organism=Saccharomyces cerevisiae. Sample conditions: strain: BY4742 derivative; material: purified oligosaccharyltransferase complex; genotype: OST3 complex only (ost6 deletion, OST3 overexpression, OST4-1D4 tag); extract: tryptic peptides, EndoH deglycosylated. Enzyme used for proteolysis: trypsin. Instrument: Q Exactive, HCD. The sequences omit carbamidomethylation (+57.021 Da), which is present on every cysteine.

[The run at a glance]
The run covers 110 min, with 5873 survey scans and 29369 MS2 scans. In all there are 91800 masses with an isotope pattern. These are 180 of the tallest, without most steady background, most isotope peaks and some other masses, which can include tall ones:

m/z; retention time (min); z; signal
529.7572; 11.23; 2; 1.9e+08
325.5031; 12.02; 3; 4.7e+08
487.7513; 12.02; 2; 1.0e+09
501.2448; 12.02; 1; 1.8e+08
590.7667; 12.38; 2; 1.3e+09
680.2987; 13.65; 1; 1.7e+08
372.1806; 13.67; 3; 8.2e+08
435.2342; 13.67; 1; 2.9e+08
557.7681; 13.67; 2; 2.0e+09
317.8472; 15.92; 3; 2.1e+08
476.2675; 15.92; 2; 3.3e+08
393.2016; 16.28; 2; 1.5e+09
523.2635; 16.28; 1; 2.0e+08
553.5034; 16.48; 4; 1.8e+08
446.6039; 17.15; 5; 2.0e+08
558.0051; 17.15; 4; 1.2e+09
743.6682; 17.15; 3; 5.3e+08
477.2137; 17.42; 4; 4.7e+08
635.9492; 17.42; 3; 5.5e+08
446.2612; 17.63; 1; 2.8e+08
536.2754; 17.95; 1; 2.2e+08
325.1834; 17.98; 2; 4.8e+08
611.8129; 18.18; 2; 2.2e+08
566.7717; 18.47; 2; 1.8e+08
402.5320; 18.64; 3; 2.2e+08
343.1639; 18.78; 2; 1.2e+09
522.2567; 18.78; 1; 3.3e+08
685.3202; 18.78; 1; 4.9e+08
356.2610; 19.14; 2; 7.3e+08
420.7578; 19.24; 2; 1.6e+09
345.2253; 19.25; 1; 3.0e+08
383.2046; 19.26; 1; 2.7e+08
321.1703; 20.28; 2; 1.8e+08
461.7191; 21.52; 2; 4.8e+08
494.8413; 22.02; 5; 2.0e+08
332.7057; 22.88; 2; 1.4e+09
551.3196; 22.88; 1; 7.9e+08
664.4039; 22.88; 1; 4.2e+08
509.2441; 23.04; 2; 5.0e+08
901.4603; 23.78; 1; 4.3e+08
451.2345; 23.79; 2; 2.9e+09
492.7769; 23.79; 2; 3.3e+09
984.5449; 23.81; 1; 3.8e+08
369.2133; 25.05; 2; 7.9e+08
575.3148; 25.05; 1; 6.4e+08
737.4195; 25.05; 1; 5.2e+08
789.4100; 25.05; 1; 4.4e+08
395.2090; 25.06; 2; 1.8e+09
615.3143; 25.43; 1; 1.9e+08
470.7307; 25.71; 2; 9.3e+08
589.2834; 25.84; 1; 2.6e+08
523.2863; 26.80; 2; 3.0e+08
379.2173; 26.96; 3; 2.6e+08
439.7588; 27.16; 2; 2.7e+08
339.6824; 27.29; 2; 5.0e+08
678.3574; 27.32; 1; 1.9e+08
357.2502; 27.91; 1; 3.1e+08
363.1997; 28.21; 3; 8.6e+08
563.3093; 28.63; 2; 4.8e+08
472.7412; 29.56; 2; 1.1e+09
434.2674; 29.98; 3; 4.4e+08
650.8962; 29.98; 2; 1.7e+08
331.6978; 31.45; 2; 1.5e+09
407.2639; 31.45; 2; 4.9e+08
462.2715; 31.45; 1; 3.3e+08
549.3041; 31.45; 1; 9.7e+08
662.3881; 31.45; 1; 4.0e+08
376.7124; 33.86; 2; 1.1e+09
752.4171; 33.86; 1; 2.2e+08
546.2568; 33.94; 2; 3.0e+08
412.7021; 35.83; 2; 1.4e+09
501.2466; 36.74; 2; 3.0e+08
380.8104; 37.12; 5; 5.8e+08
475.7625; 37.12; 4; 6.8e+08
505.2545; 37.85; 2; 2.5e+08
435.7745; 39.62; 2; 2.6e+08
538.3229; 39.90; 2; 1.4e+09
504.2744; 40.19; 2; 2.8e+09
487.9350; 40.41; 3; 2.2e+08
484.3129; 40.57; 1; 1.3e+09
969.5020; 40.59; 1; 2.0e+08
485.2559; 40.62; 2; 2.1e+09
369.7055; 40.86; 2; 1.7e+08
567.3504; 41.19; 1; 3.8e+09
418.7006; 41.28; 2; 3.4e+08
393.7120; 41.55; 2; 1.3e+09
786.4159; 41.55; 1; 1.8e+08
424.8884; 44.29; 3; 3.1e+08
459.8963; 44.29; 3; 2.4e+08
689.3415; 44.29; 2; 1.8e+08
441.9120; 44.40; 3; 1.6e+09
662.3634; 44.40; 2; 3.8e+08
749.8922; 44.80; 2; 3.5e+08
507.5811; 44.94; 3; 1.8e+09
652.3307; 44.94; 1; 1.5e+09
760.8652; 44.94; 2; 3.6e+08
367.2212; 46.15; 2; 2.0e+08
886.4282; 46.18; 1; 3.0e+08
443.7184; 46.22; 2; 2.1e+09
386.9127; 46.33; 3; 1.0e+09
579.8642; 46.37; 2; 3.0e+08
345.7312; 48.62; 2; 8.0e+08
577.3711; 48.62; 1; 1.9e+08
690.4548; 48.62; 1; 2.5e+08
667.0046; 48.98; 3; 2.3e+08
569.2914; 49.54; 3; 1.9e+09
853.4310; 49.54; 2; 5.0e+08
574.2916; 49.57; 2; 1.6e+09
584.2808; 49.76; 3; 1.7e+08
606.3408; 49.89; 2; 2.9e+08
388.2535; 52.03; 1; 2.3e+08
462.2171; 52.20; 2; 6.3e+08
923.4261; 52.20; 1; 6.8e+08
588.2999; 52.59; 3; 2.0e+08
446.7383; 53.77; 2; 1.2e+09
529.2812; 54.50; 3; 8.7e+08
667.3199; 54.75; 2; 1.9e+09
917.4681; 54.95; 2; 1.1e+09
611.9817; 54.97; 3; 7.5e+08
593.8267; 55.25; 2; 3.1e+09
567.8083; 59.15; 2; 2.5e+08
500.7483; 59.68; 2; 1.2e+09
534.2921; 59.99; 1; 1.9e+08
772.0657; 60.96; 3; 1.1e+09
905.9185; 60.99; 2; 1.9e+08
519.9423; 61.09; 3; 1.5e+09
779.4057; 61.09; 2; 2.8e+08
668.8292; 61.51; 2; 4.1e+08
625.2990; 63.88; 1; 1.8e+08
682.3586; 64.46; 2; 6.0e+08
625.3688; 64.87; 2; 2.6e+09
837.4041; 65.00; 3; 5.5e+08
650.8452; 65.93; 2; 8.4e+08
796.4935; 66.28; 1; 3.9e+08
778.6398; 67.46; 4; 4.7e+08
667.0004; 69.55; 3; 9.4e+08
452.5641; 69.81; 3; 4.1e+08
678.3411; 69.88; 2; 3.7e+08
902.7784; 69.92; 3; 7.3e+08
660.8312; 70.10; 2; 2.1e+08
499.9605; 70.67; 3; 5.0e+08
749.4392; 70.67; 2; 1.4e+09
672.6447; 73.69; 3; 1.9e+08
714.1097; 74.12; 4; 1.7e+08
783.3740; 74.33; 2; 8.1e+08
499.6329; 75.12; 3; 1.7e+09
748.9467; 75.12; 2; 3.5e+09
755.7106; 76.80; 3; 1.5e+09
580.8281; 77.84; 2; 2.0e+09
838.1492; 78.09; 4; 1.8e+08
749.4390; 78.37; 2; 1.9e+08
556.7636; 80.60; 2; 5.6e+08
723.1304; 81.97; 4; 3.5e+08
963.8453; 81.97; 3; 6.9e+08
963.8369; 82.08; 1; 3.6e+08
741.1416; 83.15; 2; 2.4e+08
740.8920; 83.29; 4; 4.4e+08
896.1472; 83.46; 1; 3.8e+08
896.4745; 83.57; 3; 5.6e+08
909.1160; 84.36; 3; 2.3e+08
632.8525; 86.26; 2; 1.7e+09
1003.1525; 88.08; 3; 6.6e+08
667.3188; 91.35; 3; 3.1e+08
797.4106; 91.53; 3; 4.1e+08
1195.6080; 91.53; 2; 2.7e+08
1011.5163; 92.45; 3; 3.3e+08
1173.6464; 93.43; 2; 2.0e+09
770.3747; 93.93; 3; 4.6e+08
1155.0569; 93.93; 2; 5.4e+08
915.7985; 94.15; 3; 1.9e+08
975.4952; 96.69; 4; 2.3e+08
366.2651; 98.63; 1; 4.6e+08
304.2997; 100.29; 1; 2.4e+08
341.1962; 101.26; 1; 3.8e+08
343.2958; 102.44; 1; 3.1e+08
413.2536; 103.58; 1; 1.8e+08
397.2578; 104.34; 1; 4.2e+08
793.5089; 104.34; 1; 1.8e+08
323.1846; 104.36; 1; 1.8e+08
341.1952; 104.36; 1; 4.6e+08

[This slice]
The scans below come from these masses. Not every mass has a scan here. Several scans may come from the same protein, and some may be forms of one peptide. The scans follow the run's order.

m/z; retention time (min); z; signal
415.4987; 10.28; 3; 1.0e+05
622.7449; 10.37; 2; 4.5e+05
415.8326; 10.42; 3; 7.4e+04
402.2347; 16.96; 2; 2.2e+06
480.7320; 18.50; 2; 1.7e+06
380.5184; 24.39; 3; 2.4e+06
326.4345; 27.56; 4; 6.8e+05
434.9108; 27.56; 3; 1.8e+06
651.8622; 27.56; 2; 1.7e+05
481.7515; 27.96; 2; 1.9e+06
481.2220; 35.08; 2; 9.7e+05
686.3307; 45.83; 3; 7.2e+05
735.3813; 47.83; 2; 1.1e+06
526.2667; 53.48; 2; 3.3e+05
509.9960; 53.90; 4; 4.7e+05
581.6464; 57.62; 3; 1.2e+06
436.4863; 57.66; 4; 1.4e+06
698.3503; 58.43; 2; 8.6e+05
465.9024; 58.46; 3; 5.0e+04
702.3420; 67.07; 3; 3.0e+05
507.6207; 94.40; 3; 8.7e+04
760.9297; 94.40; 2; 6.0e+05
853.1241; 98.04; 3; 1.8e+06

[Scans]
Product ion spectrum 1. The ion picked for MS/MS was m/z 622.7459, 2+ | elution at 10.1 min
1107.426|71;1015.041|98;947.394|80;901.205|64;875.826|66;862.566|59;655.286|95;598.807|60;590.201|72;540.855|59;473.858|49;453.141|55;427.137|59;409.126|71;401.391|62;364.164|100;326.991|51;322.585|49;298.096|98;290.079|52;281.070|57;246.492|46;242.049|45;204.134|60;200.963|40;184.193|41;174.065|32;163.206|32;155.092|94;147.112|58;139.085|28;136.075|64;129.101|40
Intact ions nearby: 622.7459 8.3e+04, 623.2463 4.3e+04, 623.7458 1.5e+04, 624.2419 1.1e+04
Peptide call: HCEYYQCGK
Confidence: 99%
From: 1,3-beta-glucan synthase component FKS1 (FKS1, P38631) (or a close relative)
Fragment annotation: 147.112 (y1), 204.134 (y2), 364.164 (y3), 655.286 (y5), 947.394 (y7), 1107.426 (y8), 298.096 (b2), 427.137 (b3), 590.201 (b4), 129.101 (y1-H2O), 409.126 (b3-H2O), 290.079 (int(CE)), 453.141 (int(CEY)), 136.075 (immonium Y)

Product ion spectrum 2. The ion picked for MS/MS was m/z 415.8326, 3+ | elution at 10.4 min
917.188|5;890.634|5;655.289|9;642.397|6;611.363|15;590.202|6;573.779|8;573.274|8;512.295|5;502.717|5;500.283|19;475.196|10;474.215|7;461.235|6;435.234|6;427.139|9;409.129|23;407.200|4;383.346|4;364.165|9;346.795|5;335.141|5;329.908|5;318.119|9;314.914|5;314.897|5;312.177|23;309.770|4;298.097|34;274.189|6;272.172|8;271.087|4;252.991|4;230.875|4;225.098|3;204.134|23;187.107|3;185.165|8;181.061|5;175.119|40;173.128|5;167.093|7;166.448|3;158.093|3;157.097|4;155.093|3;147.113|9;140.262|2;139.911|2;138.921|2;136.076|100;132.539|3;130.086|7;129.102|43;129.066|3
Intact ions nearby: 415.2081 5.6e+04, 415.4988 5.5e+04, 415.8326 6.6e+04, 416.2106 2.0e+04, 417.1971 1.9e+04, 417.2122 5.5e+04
Peptide call: HCEYYQCGK with an M+1 precursor
Confidence: 99%
From: 1,3-beta-glucan synthase component FKS1 (FKS1, P38631) (or a close relative)
Fragment annotation: 147.113 (y1), 204.134 (y2), 364.165 (y3), 655.289 (y5), 298.097 (b2), 427.139 (b3), 590.202 (b4), 129.102 (y1-H2O), 130.086 (y1-NH3), 187.107 (y2-NH3), 474.215 (y4-H2O), 475.196 (y4-NH3), 409.129 (b3-H2O), 136.076 (immonium Y)

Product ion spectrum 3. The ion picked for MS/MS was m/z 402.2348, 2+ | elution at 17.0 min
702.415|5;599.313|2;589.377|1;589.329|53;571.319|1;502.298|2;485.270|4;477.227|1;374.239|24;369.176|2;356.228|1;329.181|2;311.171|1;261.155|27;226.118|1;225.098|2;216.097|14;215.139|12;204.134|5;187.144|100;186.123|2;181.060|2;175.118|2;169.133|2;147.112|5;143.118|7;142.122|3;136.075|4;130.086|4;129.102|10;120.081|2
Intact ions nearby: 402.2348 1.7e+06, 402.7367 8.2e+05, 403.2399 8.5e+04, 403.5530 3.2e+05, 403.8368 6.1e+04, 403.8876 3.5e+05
Peptide call: TLSQIGGK
Confidence: 99%
From: 1,3-beta-glucan synthase component FKS1 (FKS1, P38631)
Fragment annotation: 147.112 (y1), 204.134 (y2), 261.155 (y3), 374.239 (y4), 502.298 (y5), 589.329 (y6), 702.415 (y7), 215.139 (b2), 129.102 (y1-H2O), 130.086 (y1-NH3), 186.123 (y2-H2O), 356.228 (y4-H2O), 485.270 (y5-NH3), 571.319 (y6-H2O), 187.144 (a2), 216.097 (int(SQ)), 311.171 (int(LSQ-H2O)), 329.181 (int(LSQ))

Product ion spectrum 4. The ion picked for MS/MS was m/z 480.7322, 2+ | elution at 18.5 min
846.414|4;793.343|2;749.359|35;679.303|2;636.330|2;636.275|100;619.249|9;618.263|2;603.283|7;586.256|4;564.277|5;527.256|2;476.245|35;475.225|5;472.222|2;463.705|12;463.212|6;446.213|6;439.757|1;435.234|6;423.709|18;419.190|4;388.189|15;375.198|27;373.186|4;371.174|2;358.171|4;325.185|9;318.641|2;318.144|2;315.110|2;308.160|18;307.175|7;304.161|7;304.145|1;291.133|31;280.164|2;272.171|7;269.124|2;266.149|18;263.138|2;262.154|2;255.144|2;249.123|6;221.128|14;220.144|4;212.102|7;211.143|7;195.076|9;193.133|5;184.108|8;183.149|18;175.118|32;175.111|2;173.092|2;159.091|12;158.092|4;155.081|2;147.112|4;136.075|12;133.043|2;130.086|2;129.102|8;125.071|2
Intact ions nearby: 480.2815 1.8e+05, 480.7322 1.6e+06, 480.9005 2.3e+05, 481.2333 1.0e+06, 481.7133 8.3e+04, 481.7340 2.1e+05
Peptide call: NPLCTAER
Confidence: 99%
From: Calnexin homolog (CNE1, P27825)
Fragment annotation: 175.118 (y1), 304.161 (y2), 375.198 (y3), 476.245 (y4), 636.275 (y5), 318.641 (y5 2+), 749.359 (y6), 846.414 (y7), 423.709 (y7 2+), 212.102 (b2), 325.185 (b3), 158.092 (y1-NH3), 358.171 (y3-NH3), 618.263 (y5-H2O), 619.249 (y5-NH3), 195.076 (b2-NH3), 307.175 (b3-H2O), 308.160 (b3-NH3), 184.108 (a2), 472.222 (precursor-NH3 2+), 155.081 (int(TA-H2O)), 173.092 (int(TA)), 183.149 (int(PL-CO)), 211.143 (int(PL)), 371.174 (int(PLC)), 133.043 (immonium C(cam))

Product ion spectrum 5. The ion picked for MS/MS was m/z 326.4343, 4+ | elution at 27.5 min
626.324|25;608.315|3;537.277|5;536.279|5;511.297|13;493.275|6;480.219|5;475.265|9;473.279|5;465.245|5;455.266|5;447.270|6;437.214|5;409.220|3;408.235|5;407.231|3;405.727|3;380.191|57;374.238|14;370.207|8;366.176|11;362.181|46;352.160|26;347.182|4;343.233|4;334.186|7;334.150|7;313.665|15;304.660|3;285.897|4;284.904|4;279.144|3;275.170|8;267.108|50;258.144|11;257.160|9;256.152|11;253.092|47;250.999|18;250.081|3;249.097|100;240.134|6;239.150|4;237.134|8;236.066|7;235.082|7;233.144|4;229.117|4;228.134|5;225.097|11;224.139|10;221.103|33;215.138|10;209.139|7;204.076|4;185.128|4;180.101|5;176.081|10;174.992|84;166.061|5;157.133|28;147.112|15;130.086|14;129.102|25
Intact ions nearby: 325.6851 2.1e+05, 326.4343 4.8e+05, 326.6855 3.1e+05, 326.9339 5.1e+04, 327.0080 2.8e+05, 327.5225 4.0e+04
Peptide call: EHLLAIDHVQK
Confidence: 99%
From: 1,3-beta-glucan synthase component FKS1 (FKS1, P38631) (or a close relative)
Fragment annotation: 147.112 (y1), 275.170 (y2), 374.238 (y3), 511.297 (y4), 256.152 (y4 2+), 626.324 (y5), 313.665 (y5 2+), 370.207 (y6 2+), 405.727 (y7 2+), 267.108 (b2), 380.191 (b3), 493.275 (b4), 465.245 (b8 2+), 129.102 (y1-H2O), 130.086 (y1-NH3), 257.160 (y2-H2O), 258.144 (y2-NH3), 608.315 (y5-H2O), 304.660 (y5-H2O 2+), 249.097 (b2-H2O), 362.181 (b3-H2O), 475.265 (b4-H2O), 157.133 (int(LA-CO)), 185.128 (int(LA)), 209.139 (int(HV-CO)), 225.097 (int(DH-CO)), 228.134 (int(VQ)), 229.117 (int(ID)), 237.134 (int(HV)), 253.092 (int(DH)), 352.160 (int(DHV)), 366.176 (int(IDH)), 437.214 (int(AIDH)), 480.219 (int(DHVQ))

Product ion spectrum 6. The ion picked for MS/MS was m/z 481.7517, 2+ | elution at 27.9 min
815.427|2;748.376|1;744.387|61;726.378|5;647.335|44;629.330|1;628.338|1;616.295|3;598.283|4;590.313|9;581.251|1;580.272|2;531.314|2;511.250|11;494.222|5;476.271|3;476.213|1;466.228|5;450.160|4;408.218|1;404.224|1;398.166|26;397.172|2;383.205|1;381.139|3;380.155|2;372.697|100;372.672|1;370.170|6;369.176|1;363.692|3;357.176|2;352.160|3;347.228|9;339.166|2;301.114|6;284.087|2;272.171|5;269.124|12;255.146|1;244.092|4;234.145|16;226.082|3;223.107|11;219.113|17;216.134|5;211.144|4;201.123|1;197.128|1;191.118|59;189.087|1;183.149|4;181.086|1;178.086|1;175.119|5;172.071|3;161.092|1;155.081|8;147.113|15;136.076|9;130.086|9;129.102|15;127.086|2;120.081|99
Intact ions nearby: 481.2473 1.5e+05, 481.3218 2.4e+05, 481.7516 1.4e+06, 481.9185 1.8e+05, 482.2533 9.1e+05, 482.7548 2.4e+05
Peptide call: FAPGNELSK
Confidence: 99%
From: Golgi to ER traffic protein 1 (GET1, P53192)
Fragment annotation: 147.113 (y1), 234.145 (y2), 347.228 (y3), 476.271 (y4), 590.313 (y5), 647.335 (y6), 744.387 (y7), 372.697 (y7 2+), 815.427 (y8), 408.218 (y8 2+), 219.113 (b2), 129.102 (y1-H2O), 130.086 (y1-NH3), 216.134 (y2-H2O), 629.330 (y6-H2O), 726.378 (y7-H2O), 363.692 (y7-H2O 2+), 191.118 (a2), 127.086 (int(PG-CO)), 155.081 (int(PG)), 172.071 (int(GN)), 201.123 (int(LS)), 226.082 (int(NE-H2O)), 244.092 (int(NE)), 269.124 (int(PGN)), 301.114 (int(GNE)), 339.166 (int(NEL-H2O)), 357.176 (int(NEL)), 398.166 (int(PGNE)), 511.250 (int(PGNEL)), 598.283 (int(PGNELS)), 120.081 (immonium F)

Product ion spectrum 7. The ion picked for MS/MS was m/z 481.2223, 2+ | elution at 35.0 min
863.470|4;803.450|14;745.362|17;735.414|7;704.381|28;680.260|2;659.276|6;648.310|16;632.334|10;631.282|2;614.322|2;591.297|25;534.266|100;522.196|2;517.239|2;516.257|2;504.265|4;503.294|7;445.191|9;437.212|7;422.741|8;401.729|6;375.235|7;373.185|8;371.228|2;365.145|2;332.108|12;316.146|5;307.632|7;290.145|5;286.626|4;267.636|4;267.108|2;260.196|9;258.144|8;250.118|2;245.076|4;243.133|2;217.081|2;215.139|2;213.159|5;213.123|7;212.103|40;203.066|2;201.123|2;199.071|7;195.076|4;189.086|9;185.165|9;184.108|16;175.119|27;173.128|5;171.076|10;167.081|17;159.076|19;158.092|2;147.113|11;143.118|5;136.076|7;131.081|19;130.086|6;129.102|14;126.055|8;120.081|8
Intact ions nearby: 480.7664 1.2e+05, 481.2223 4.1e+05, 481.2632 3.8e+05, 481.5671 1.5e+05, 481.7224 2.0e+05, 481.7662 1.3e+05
Peptide call: ESPNPFDR
Confidence: 99%
From: Calnexin homolog (CNE1, P27825)
Fragment annotation: 175.119 (y1), 290.145 (y2), 437.212 (y3), 534.266 (y4), 267.636 (y4 2+), 648.310 (y5), 745.362 (y6), 373.185 (y6 2+), 217.081 (b2), 158.092 (y1-NH3), 516.257 (y4-H2O), 517.239 (y4-NH3), 631.282 (y5-NH3), 316.146 (y5-NH3 2+), 199.071 (b2-H2O), 189.086 (a2), 120.081 (immonium F)
Another precursor seems to contribute: SAVLSDEIK, 2+, precursor 481.26. Ions: 147.113 (y1), 159.076 (b2), 258.144 (b3), 260.196 (y2), 371.228 (b4), 504.265 (y4), 591.297 (y5), 704.381 (y6), 803.450 (y7)

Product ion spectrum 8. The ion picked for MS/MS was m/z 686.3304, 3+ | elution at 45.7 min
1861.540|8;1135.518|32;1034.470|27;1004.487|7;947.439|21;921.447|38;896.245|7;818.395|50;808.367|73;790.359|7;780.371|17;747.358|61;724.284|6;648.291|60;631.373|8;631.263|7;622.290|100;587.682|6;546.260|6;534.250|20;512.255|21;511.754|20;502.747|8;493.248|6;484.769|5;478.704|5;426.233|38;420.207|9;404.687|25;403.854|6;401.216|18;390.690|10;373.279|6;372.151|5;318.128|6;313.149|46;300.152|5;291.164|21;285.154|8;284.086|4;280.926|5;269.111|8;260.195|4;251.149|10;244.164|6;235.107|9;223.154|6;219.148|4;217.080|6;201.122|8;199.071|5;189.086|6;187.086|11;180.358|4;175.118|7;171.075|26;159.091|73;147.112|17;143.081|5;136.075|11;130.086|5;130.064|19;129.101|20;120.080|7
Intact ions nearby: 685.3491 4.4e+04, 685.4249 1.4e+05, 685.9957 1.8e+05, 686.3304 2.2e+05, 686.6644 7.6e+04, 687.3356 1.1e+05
Peptide call: HLNQEWITSEAVNNEGSK with an M+1 precursor
Confidence: 99%
From: Calnexin homolog (CNE1, P27825)
Fragment annotation: 147.112 (y1), 291.164 (y3), 420.207 (y4), 534.250 (y5), 648.291 (y6), 747.358 (y7), 818.395 (y8), 947.439 (y9), 1034.470 (y10), 1135.518 (y11), 251.149 (b2), 493.248 (b4), 622.290 (b5), 808.367 (b6), 404.687 (b6 2+), 921.447 (b7), 511.754 (b8 2+), 129.101 (y1-H2O), 130.086 (y1-NH3), 631.263 (y6-NH3), 790.359 (b6-H2O), 1004.487 (b8-H2O), 502.747 (b8-H2O 2+), 546.260 (b9-H2O 2+), 223.154 (a2), 780.371 (a6), 171.075 (int(TS-H2O)), 189.086 (int(TS)), 199.071 (int(SE-H2O)), 217.080 (int(SE)), 285.154 (int(AVN)), 300.152 (int(EAV)), 318.128 (int(TSE)), 372.151 (int(NQE)), 401.216 (int(WIT)), 159.091 (immonium W), 512.255 (b8 2+ iso1)

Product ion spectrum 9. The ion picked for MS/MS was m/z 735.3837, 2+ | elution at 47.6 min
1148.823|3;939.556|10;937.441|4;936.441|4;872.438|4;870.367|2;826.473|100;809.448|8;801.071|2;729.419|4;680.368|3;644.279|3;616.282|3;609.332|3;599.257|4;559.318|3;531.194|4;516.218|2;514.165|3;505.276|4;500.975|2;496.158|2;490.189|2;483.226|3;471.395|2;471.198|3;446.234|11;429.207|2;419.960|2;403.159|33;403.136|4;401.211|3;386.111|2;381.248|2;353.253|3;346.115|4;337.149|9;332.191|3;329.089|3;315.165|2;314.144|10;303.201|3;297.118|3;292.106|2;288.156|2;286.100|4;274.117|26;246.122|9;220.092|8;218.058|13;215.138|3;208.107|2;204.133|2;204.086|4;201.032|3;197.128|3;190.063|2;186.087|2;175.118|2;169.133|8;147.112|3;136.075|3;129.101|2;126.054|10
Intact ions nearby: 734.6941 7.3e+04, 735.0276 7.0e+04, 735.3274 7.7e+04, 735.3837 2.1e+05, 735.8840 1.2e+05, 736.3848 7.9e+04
Peptide call: GCGQQIPGLINNAK
Confidence: 98%
From: Calnexin homolog (CNE1, P27825)
Fragment annotation: 147.112 (y1), 332.191 (y3), 446.234 (y4), 559.318 (y5), 729.419 (y7), 826.473 (y8), 939.556 (y9), 218.058 (b2), 403.136 (b4), 531.194 (b5), 644.279 (b6), 129.101 (y1-H2O), 315.165 (y3-NH3), 429.207 (y4-NH3), 809.448 (y8-NH3), 386.111 (b4-NH3), 514.165 (b5-NH3), 190.063 (a2), 616.282 (a6), 186.087 (int(GQ)), 314.144 (int(GQQ)), 346.115 (int(CGQ)), 381.248 (int(IPGL)), 609.332 (int(PGLINN))

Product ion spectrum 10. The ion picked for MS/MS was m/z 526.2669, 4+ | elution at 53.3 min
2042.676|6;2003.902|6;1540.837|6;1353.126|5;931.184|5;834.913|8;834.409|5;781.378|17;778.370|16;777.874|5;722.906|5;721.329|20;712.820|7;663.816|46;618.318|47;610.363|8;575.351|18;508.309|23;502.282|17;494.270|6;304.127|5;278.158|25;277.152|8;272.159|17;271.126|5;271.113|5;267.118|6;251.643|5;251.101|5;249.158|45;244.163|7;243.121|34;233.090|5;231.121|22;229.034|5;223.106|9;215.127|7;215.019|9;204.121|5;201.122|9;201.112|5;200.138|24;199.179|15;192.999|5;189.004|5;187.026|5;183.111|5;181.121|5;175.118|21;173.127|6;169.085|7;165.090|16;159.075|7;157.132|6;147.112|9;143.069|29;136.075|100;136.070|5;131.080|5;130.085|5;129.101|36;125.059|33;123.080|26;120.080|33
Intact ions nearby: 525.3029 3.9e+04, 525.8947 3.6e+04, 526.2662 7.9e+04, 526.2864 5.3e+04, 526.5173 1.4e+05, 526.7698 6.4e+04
Peptide call: IYSALIDGHCEILDNGRR
Confidence: 90%
From: 1,3-beta-glucan synthase component FKS1 (FKS1, P38631)
Fragment annotation: 175.118 (y1), 130.085 (y3 3+), 502.282 (y4), 251.643 (y4 2+), 663.816 (y11 2+), 721.329 (y12 2+), 777.874 (y13 2+), 834.409 (y14 2+), 277.152 (b2), 712.820 (y12-NH3 2+), 249.158 (a2), 272.159 (int(SAL)), 136.075 (immonium Y), 834.913 (y14 2+ iso1)

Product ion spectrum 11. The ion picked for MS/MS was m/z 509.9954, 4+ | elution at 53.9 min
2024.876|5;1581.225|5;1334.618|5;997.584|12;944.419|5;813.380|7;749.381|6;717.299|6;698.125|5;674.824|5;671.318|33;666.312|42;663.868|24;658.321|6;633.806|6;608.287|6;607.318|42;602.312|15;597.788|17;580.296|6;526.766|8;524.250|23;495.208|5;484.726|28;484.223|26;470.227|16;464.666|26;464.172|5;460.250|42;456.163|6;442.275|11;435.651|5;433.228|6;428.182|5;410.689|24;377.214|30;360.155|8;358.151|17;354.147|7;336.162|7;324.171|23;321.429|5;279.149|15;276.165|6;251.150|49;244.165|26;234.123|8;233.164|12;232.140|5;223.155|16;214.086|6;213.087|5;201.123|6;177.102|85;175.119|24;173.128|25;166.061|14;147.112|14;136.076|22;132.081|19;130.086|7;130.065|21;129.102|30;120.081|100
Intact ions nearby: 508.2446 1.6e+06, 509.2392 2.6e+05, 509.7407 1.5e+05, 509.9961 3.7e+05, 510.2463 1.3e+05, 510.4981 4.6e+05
Peptide call: LHYGHPDFINATFM[+15.9949]TTR
Confidence: 99%
From: 1,3-beta-glucan synthase component FKS1 (FKS1, P38631) (or a close relative)
Fragment annotation: 175.119 (y1), 276.165 (y2), 377.214 (y3), 524.250 (y4), 671.318 (y5), 336.162 (y5 2+), 251.150 (b2), 608.287 (b5), 410.689 (b7 2+), 484.223 (b8 2+), 597.788 (b10 2+), 460.250 (y4-CH4SO), 607.318 (y5-CH4SO), 526.766 (y9-H2O 2+), 674.824 (b12-H2O 2+), 223.155 (a2), 580.296 (a5), 358.151 (int(HYG)), 360.155 (int(PDF)), 495.208 (int(HYGH)), 658.321 (int(PDFINA)), 120.081 (immonium F), 136.076 (immonium Y), 484.726 (b8 2+ iso1)

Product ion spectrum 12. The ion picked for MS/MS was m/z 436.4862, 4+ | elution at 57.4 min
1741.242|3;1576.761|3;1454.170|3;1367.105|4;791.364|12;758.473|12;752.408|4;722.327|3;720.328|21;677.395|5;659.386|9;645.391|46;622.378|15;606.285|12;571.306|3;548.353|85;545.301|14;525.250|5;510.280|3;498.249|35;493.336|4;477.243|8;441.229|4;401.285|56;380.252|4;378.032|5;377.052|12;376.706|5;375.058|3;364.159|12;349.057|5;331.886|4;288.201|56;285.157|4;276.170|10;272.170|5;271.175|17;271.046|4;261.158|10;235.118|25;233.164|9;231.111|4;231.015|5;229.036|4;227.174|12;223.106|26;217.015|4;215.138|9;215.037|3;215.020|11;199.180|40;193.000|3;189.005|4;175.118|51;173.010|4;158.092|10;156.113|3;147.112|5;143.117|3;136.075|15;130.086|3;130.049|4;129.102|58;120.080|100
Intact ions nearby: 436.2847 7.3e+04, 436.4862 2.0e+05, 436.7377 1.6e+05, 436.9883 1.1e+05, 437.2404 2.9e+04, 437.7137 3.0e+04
Peptide call: FKPHELENAEFLLR
Confidence: 98%
From: 1,3-beta-glucan synthase component FKS1 (FKS1, P38631) (or a close relative)
Fragment annotation: 175.118 (y1), 288.201 (y2), 401.285 (y3), 548.353 (y4), 677.395 (y5), 276.170 (b2), 510.280 (b4), 752.408 (b6), 376.706 (b6 2+), 441.229 (b7 2+), 498.249 (b8 2+), 158.092 (y1-NH3), 271.175 (y2-NH3), 659.386 (y5-H2O), 525.250 (b9-NH3 2+), 199.180 (int(LL-CO)), 227.174 (int(LL)), 233.164 (int(FL-CO)), 235.118 (int(PH)), 261.158 (int(FL)), 364.159 (int(PHE)), 477.243 (int(PHEL)), 606.285 (int(PHELE)), 720.328 (int(PHELEN)), 120.080 (immonium F)

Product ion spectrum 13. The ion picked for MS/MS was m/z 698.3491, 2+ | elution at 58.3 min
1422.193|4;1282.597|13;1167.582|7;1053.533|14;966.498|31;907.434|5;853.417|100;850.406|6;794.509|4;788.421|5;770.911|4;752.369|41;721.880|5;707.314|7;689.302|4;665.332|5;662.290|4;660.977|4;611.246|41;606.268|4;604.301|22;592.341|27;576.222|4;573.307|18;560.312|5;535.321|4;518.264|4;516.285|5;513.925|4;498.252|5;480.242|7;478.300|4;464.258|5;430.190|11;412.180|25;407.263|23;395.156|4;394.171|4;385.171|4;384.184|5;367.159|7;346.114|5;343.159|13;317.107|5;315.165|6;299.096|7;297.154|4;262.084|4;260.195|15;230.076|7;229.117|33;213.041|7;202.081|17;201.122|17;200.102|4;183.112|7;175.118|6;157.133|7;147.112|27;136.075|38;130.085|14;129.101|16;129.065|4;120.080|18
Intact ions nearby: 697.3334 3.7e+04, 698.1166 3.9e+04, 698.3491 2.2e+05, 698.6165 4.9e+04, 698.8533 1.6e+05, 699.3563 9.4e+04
Peptide call: LDNSLTCGGAFIK
Confidence: 99%
From: Calnexin homolog (CNE1, P27825)
Fragment annotation: 147.112 (y1), 260.195 (y2), 407.263 (y3), 478.300 (y4), 535.321 (y5), 592.341 (y6), 752.369 (y7), 853.417 (y8), 966.498 (y9), 1053.533 (y10), 1167.582 (y11), 1282.597 (y12), 229.117 (b2), 343.159 (b3), 430.190 (b4), 129.101 (y1-H2O), 130.085 (y1-NH3), 518.264 (y10-H2O 2+), 412.180 (b4-H2O), 201.122 (a2), 315.165 (a3), 129.065 (int(GA)), 202.081 (int(NS)), 230.076 (int(DN)), 262.084 (int(TC)), 299.096 (int(DNS-H2O)), 317.107 (int(DNS)), 346.114 (int(CGGA)), 120.080 (immonium F)

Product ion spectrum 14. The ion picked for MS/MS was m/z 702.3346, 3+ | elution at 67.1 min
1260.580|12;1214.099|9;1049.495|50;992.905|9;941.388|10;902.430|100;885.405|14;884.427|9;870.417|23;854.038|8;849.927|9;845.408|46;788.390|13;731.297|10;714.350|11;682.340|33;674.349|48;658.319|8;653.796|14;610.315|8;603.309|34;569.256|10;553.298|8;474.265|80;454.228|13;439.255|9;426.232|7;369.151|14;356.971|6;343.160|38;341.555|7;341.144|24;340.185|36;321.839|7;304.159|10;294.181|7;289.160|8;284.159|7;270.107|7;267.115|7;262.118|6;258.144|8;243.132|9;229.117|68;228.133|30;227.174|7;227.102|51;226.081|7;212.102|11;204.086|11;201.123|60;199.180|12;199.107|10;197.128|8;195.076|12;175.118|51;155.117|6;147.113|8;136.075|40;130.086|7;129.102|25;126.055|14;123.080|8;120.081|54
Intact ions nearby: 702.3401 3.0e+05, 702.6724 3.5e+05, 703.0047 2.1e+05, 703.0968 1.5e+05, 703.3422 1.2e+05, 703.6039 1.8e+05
Peptide call: VENPEIVQM[+15.9949]FGGNAEGLER
Confidence: 99%
From: 1,3-beta-glucan synthase component FKS1 (FKS1, P38631)
Fragment annotation: 175.118 (y1), 304.159 (y2), 474.265 (y4), 603.309 (y5), 674.349 (y6), 788.390 (y7), 845.408 (y8), 902.430 (y9), 1049.495 (y10), 229.117 (b2), 343.160 (b3), 569.256 (b5), 682.340 (b6), 1260.580 (b11), 884.427 (y9-H2O), 885.405 (y9-NH3), 653.796 (y12-H2O 2+), 201.123 (a2), 199.107 (int(PE-CO)), 212.102 (int(NP)), 227.102 (int(PE)), 228.133 (int(VQ)), 243.132 (int(EI)), 262.118 (int(FGG)), 340.185 (int(PEI)), 341.144 (int(ENP)), 439.255 (int(PEIV)), 454.228 (int(NPEI)), 714.350 (int(PEIVQM[+15.9949])), 120.081 (immonium F)

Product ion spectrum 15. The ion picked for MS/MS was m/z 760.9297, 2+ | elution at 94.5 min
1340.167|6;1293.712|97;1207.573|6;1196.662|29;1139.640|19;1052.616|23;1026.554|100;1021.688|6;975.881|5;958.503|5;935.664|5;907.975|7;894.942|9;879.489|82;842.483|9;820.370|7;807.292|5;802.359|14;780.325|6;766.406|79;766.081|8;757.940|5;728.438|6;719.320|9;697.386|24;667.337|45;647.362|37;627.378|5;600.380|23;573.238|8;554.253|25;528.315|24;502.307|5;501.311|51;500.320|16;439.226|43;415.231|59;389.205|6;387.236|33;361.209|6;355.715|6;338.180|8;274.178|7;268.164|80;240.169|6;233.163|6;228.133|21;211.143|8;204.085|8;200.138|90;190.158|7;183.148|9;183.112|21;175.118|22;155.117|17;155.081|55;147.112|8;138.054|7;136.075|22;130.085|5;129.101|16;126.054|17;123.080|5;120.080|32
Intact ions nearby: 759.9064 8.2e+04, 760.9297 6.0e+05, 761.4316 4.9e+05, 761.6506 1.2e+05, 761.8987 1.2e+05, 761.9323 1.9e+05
Peptide call: NLPGLFIVLDTYR
Confidence: 99%
From: Protein UIP5 (UIP5, P36137)
Fragment annotation: 175.118 (y1), 338.180 (y2), 439.226 (y3), 554.253 (y4), 667.337 (y5), 766.406 (y6), 879.489 (y7), 1026.554 (y8), 1139.640 (y9), 1196.662 (y10), 1293.712 (y11), 647.362 (y11 2+), 228.133 (b2), 200.138 (a2), 155.081 (int(PG)), 183.148 (int(LP-CO)), 211.143 (int(LP)), 268.164 (int(LPG)), 415.231 (int(PGLF)), 528.315 (int(PGLFI)), 120.080 (immonium F), 136.075 (immonium Y)

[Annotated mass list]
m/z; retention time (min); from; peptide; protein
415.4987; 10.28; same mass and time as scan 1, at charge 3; HCEYYQCGK; FKS1 (or a close relative)
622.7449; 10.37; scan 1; HCEYYQCGK; FKS1 (or a close relative)
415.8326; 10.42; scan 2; HCEYYQCGK with an M+1 precursor; FKS1 (or a close relative)
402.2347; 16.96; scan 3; TLSQIGGK; FKS1
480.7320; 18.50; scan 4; NPLCTAER; CNE1
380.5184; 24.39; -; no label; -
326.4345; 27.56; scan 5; EHLLAIDHVQK; FKS1 (or a close relative)
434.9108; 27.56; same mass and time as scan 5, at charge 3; EHLLAIDHVQK; FKS1 (or a close relative)
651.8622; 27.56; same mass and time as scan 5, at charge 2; EHLLAIDHVQK; FKS1 (or a close relative)
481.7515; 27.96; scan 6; FAPGNELSK; GET1
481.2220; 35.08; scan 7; ESPNPFDR; CNE1
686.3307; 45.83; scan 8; HLNQEWITSEAVNNEGSK with an M+1 precursor; CNE1
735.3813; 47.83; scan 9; GCGQQIPGLINNAK; CNE1
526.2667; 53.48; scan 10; IYSALIDGHCEILDNGRR; FKS1
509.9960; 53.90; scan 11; LHYGHPDFINATFM[+15.9949]TTR; FKS1 (or a close relative)
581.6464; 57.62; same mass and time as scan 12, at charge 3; FKPHELENAEFLLR; FKS1 (or a close relative)
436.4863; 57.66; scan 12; FKPHELENAEFLLR; FKS1 (or a close relative)
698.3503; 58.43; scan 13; LDNSLTCGGAFIK; CNE1
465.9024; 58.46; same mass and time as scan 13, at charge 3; LDNSLTCGGAFIK; CNE1
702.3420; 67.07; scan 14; VENPEIVQM[+15.9949]FGGNAEGLER; FKS1
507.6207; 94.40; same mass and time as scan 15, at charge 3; NLPGLFIVLDTYR; UIP5
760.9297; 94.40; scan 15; NLPGLFIVLDTYR; UIP5
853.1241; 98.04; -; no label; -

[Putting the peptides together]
- Scans 1, 2, 3, 5, 10, 11, 12 and 14: 7 peptides of 1,3-beta-glucan synthase component FKS1 (FKS1, P38631). These scans cover residues 764-774, 970-988, 1010-1023, 1047-1064, 1183-1207 and 1238-1246 of its 1876 residues. 4 of the peptides could also come from a close relative.
- Scans 4, 7, 8, 9 and 13: 5 peptides of Calnexin homolog (CNE1, P27825). These scans cover residues 45-62, 119-131, 329-350 and 463-470 of its 502 residues.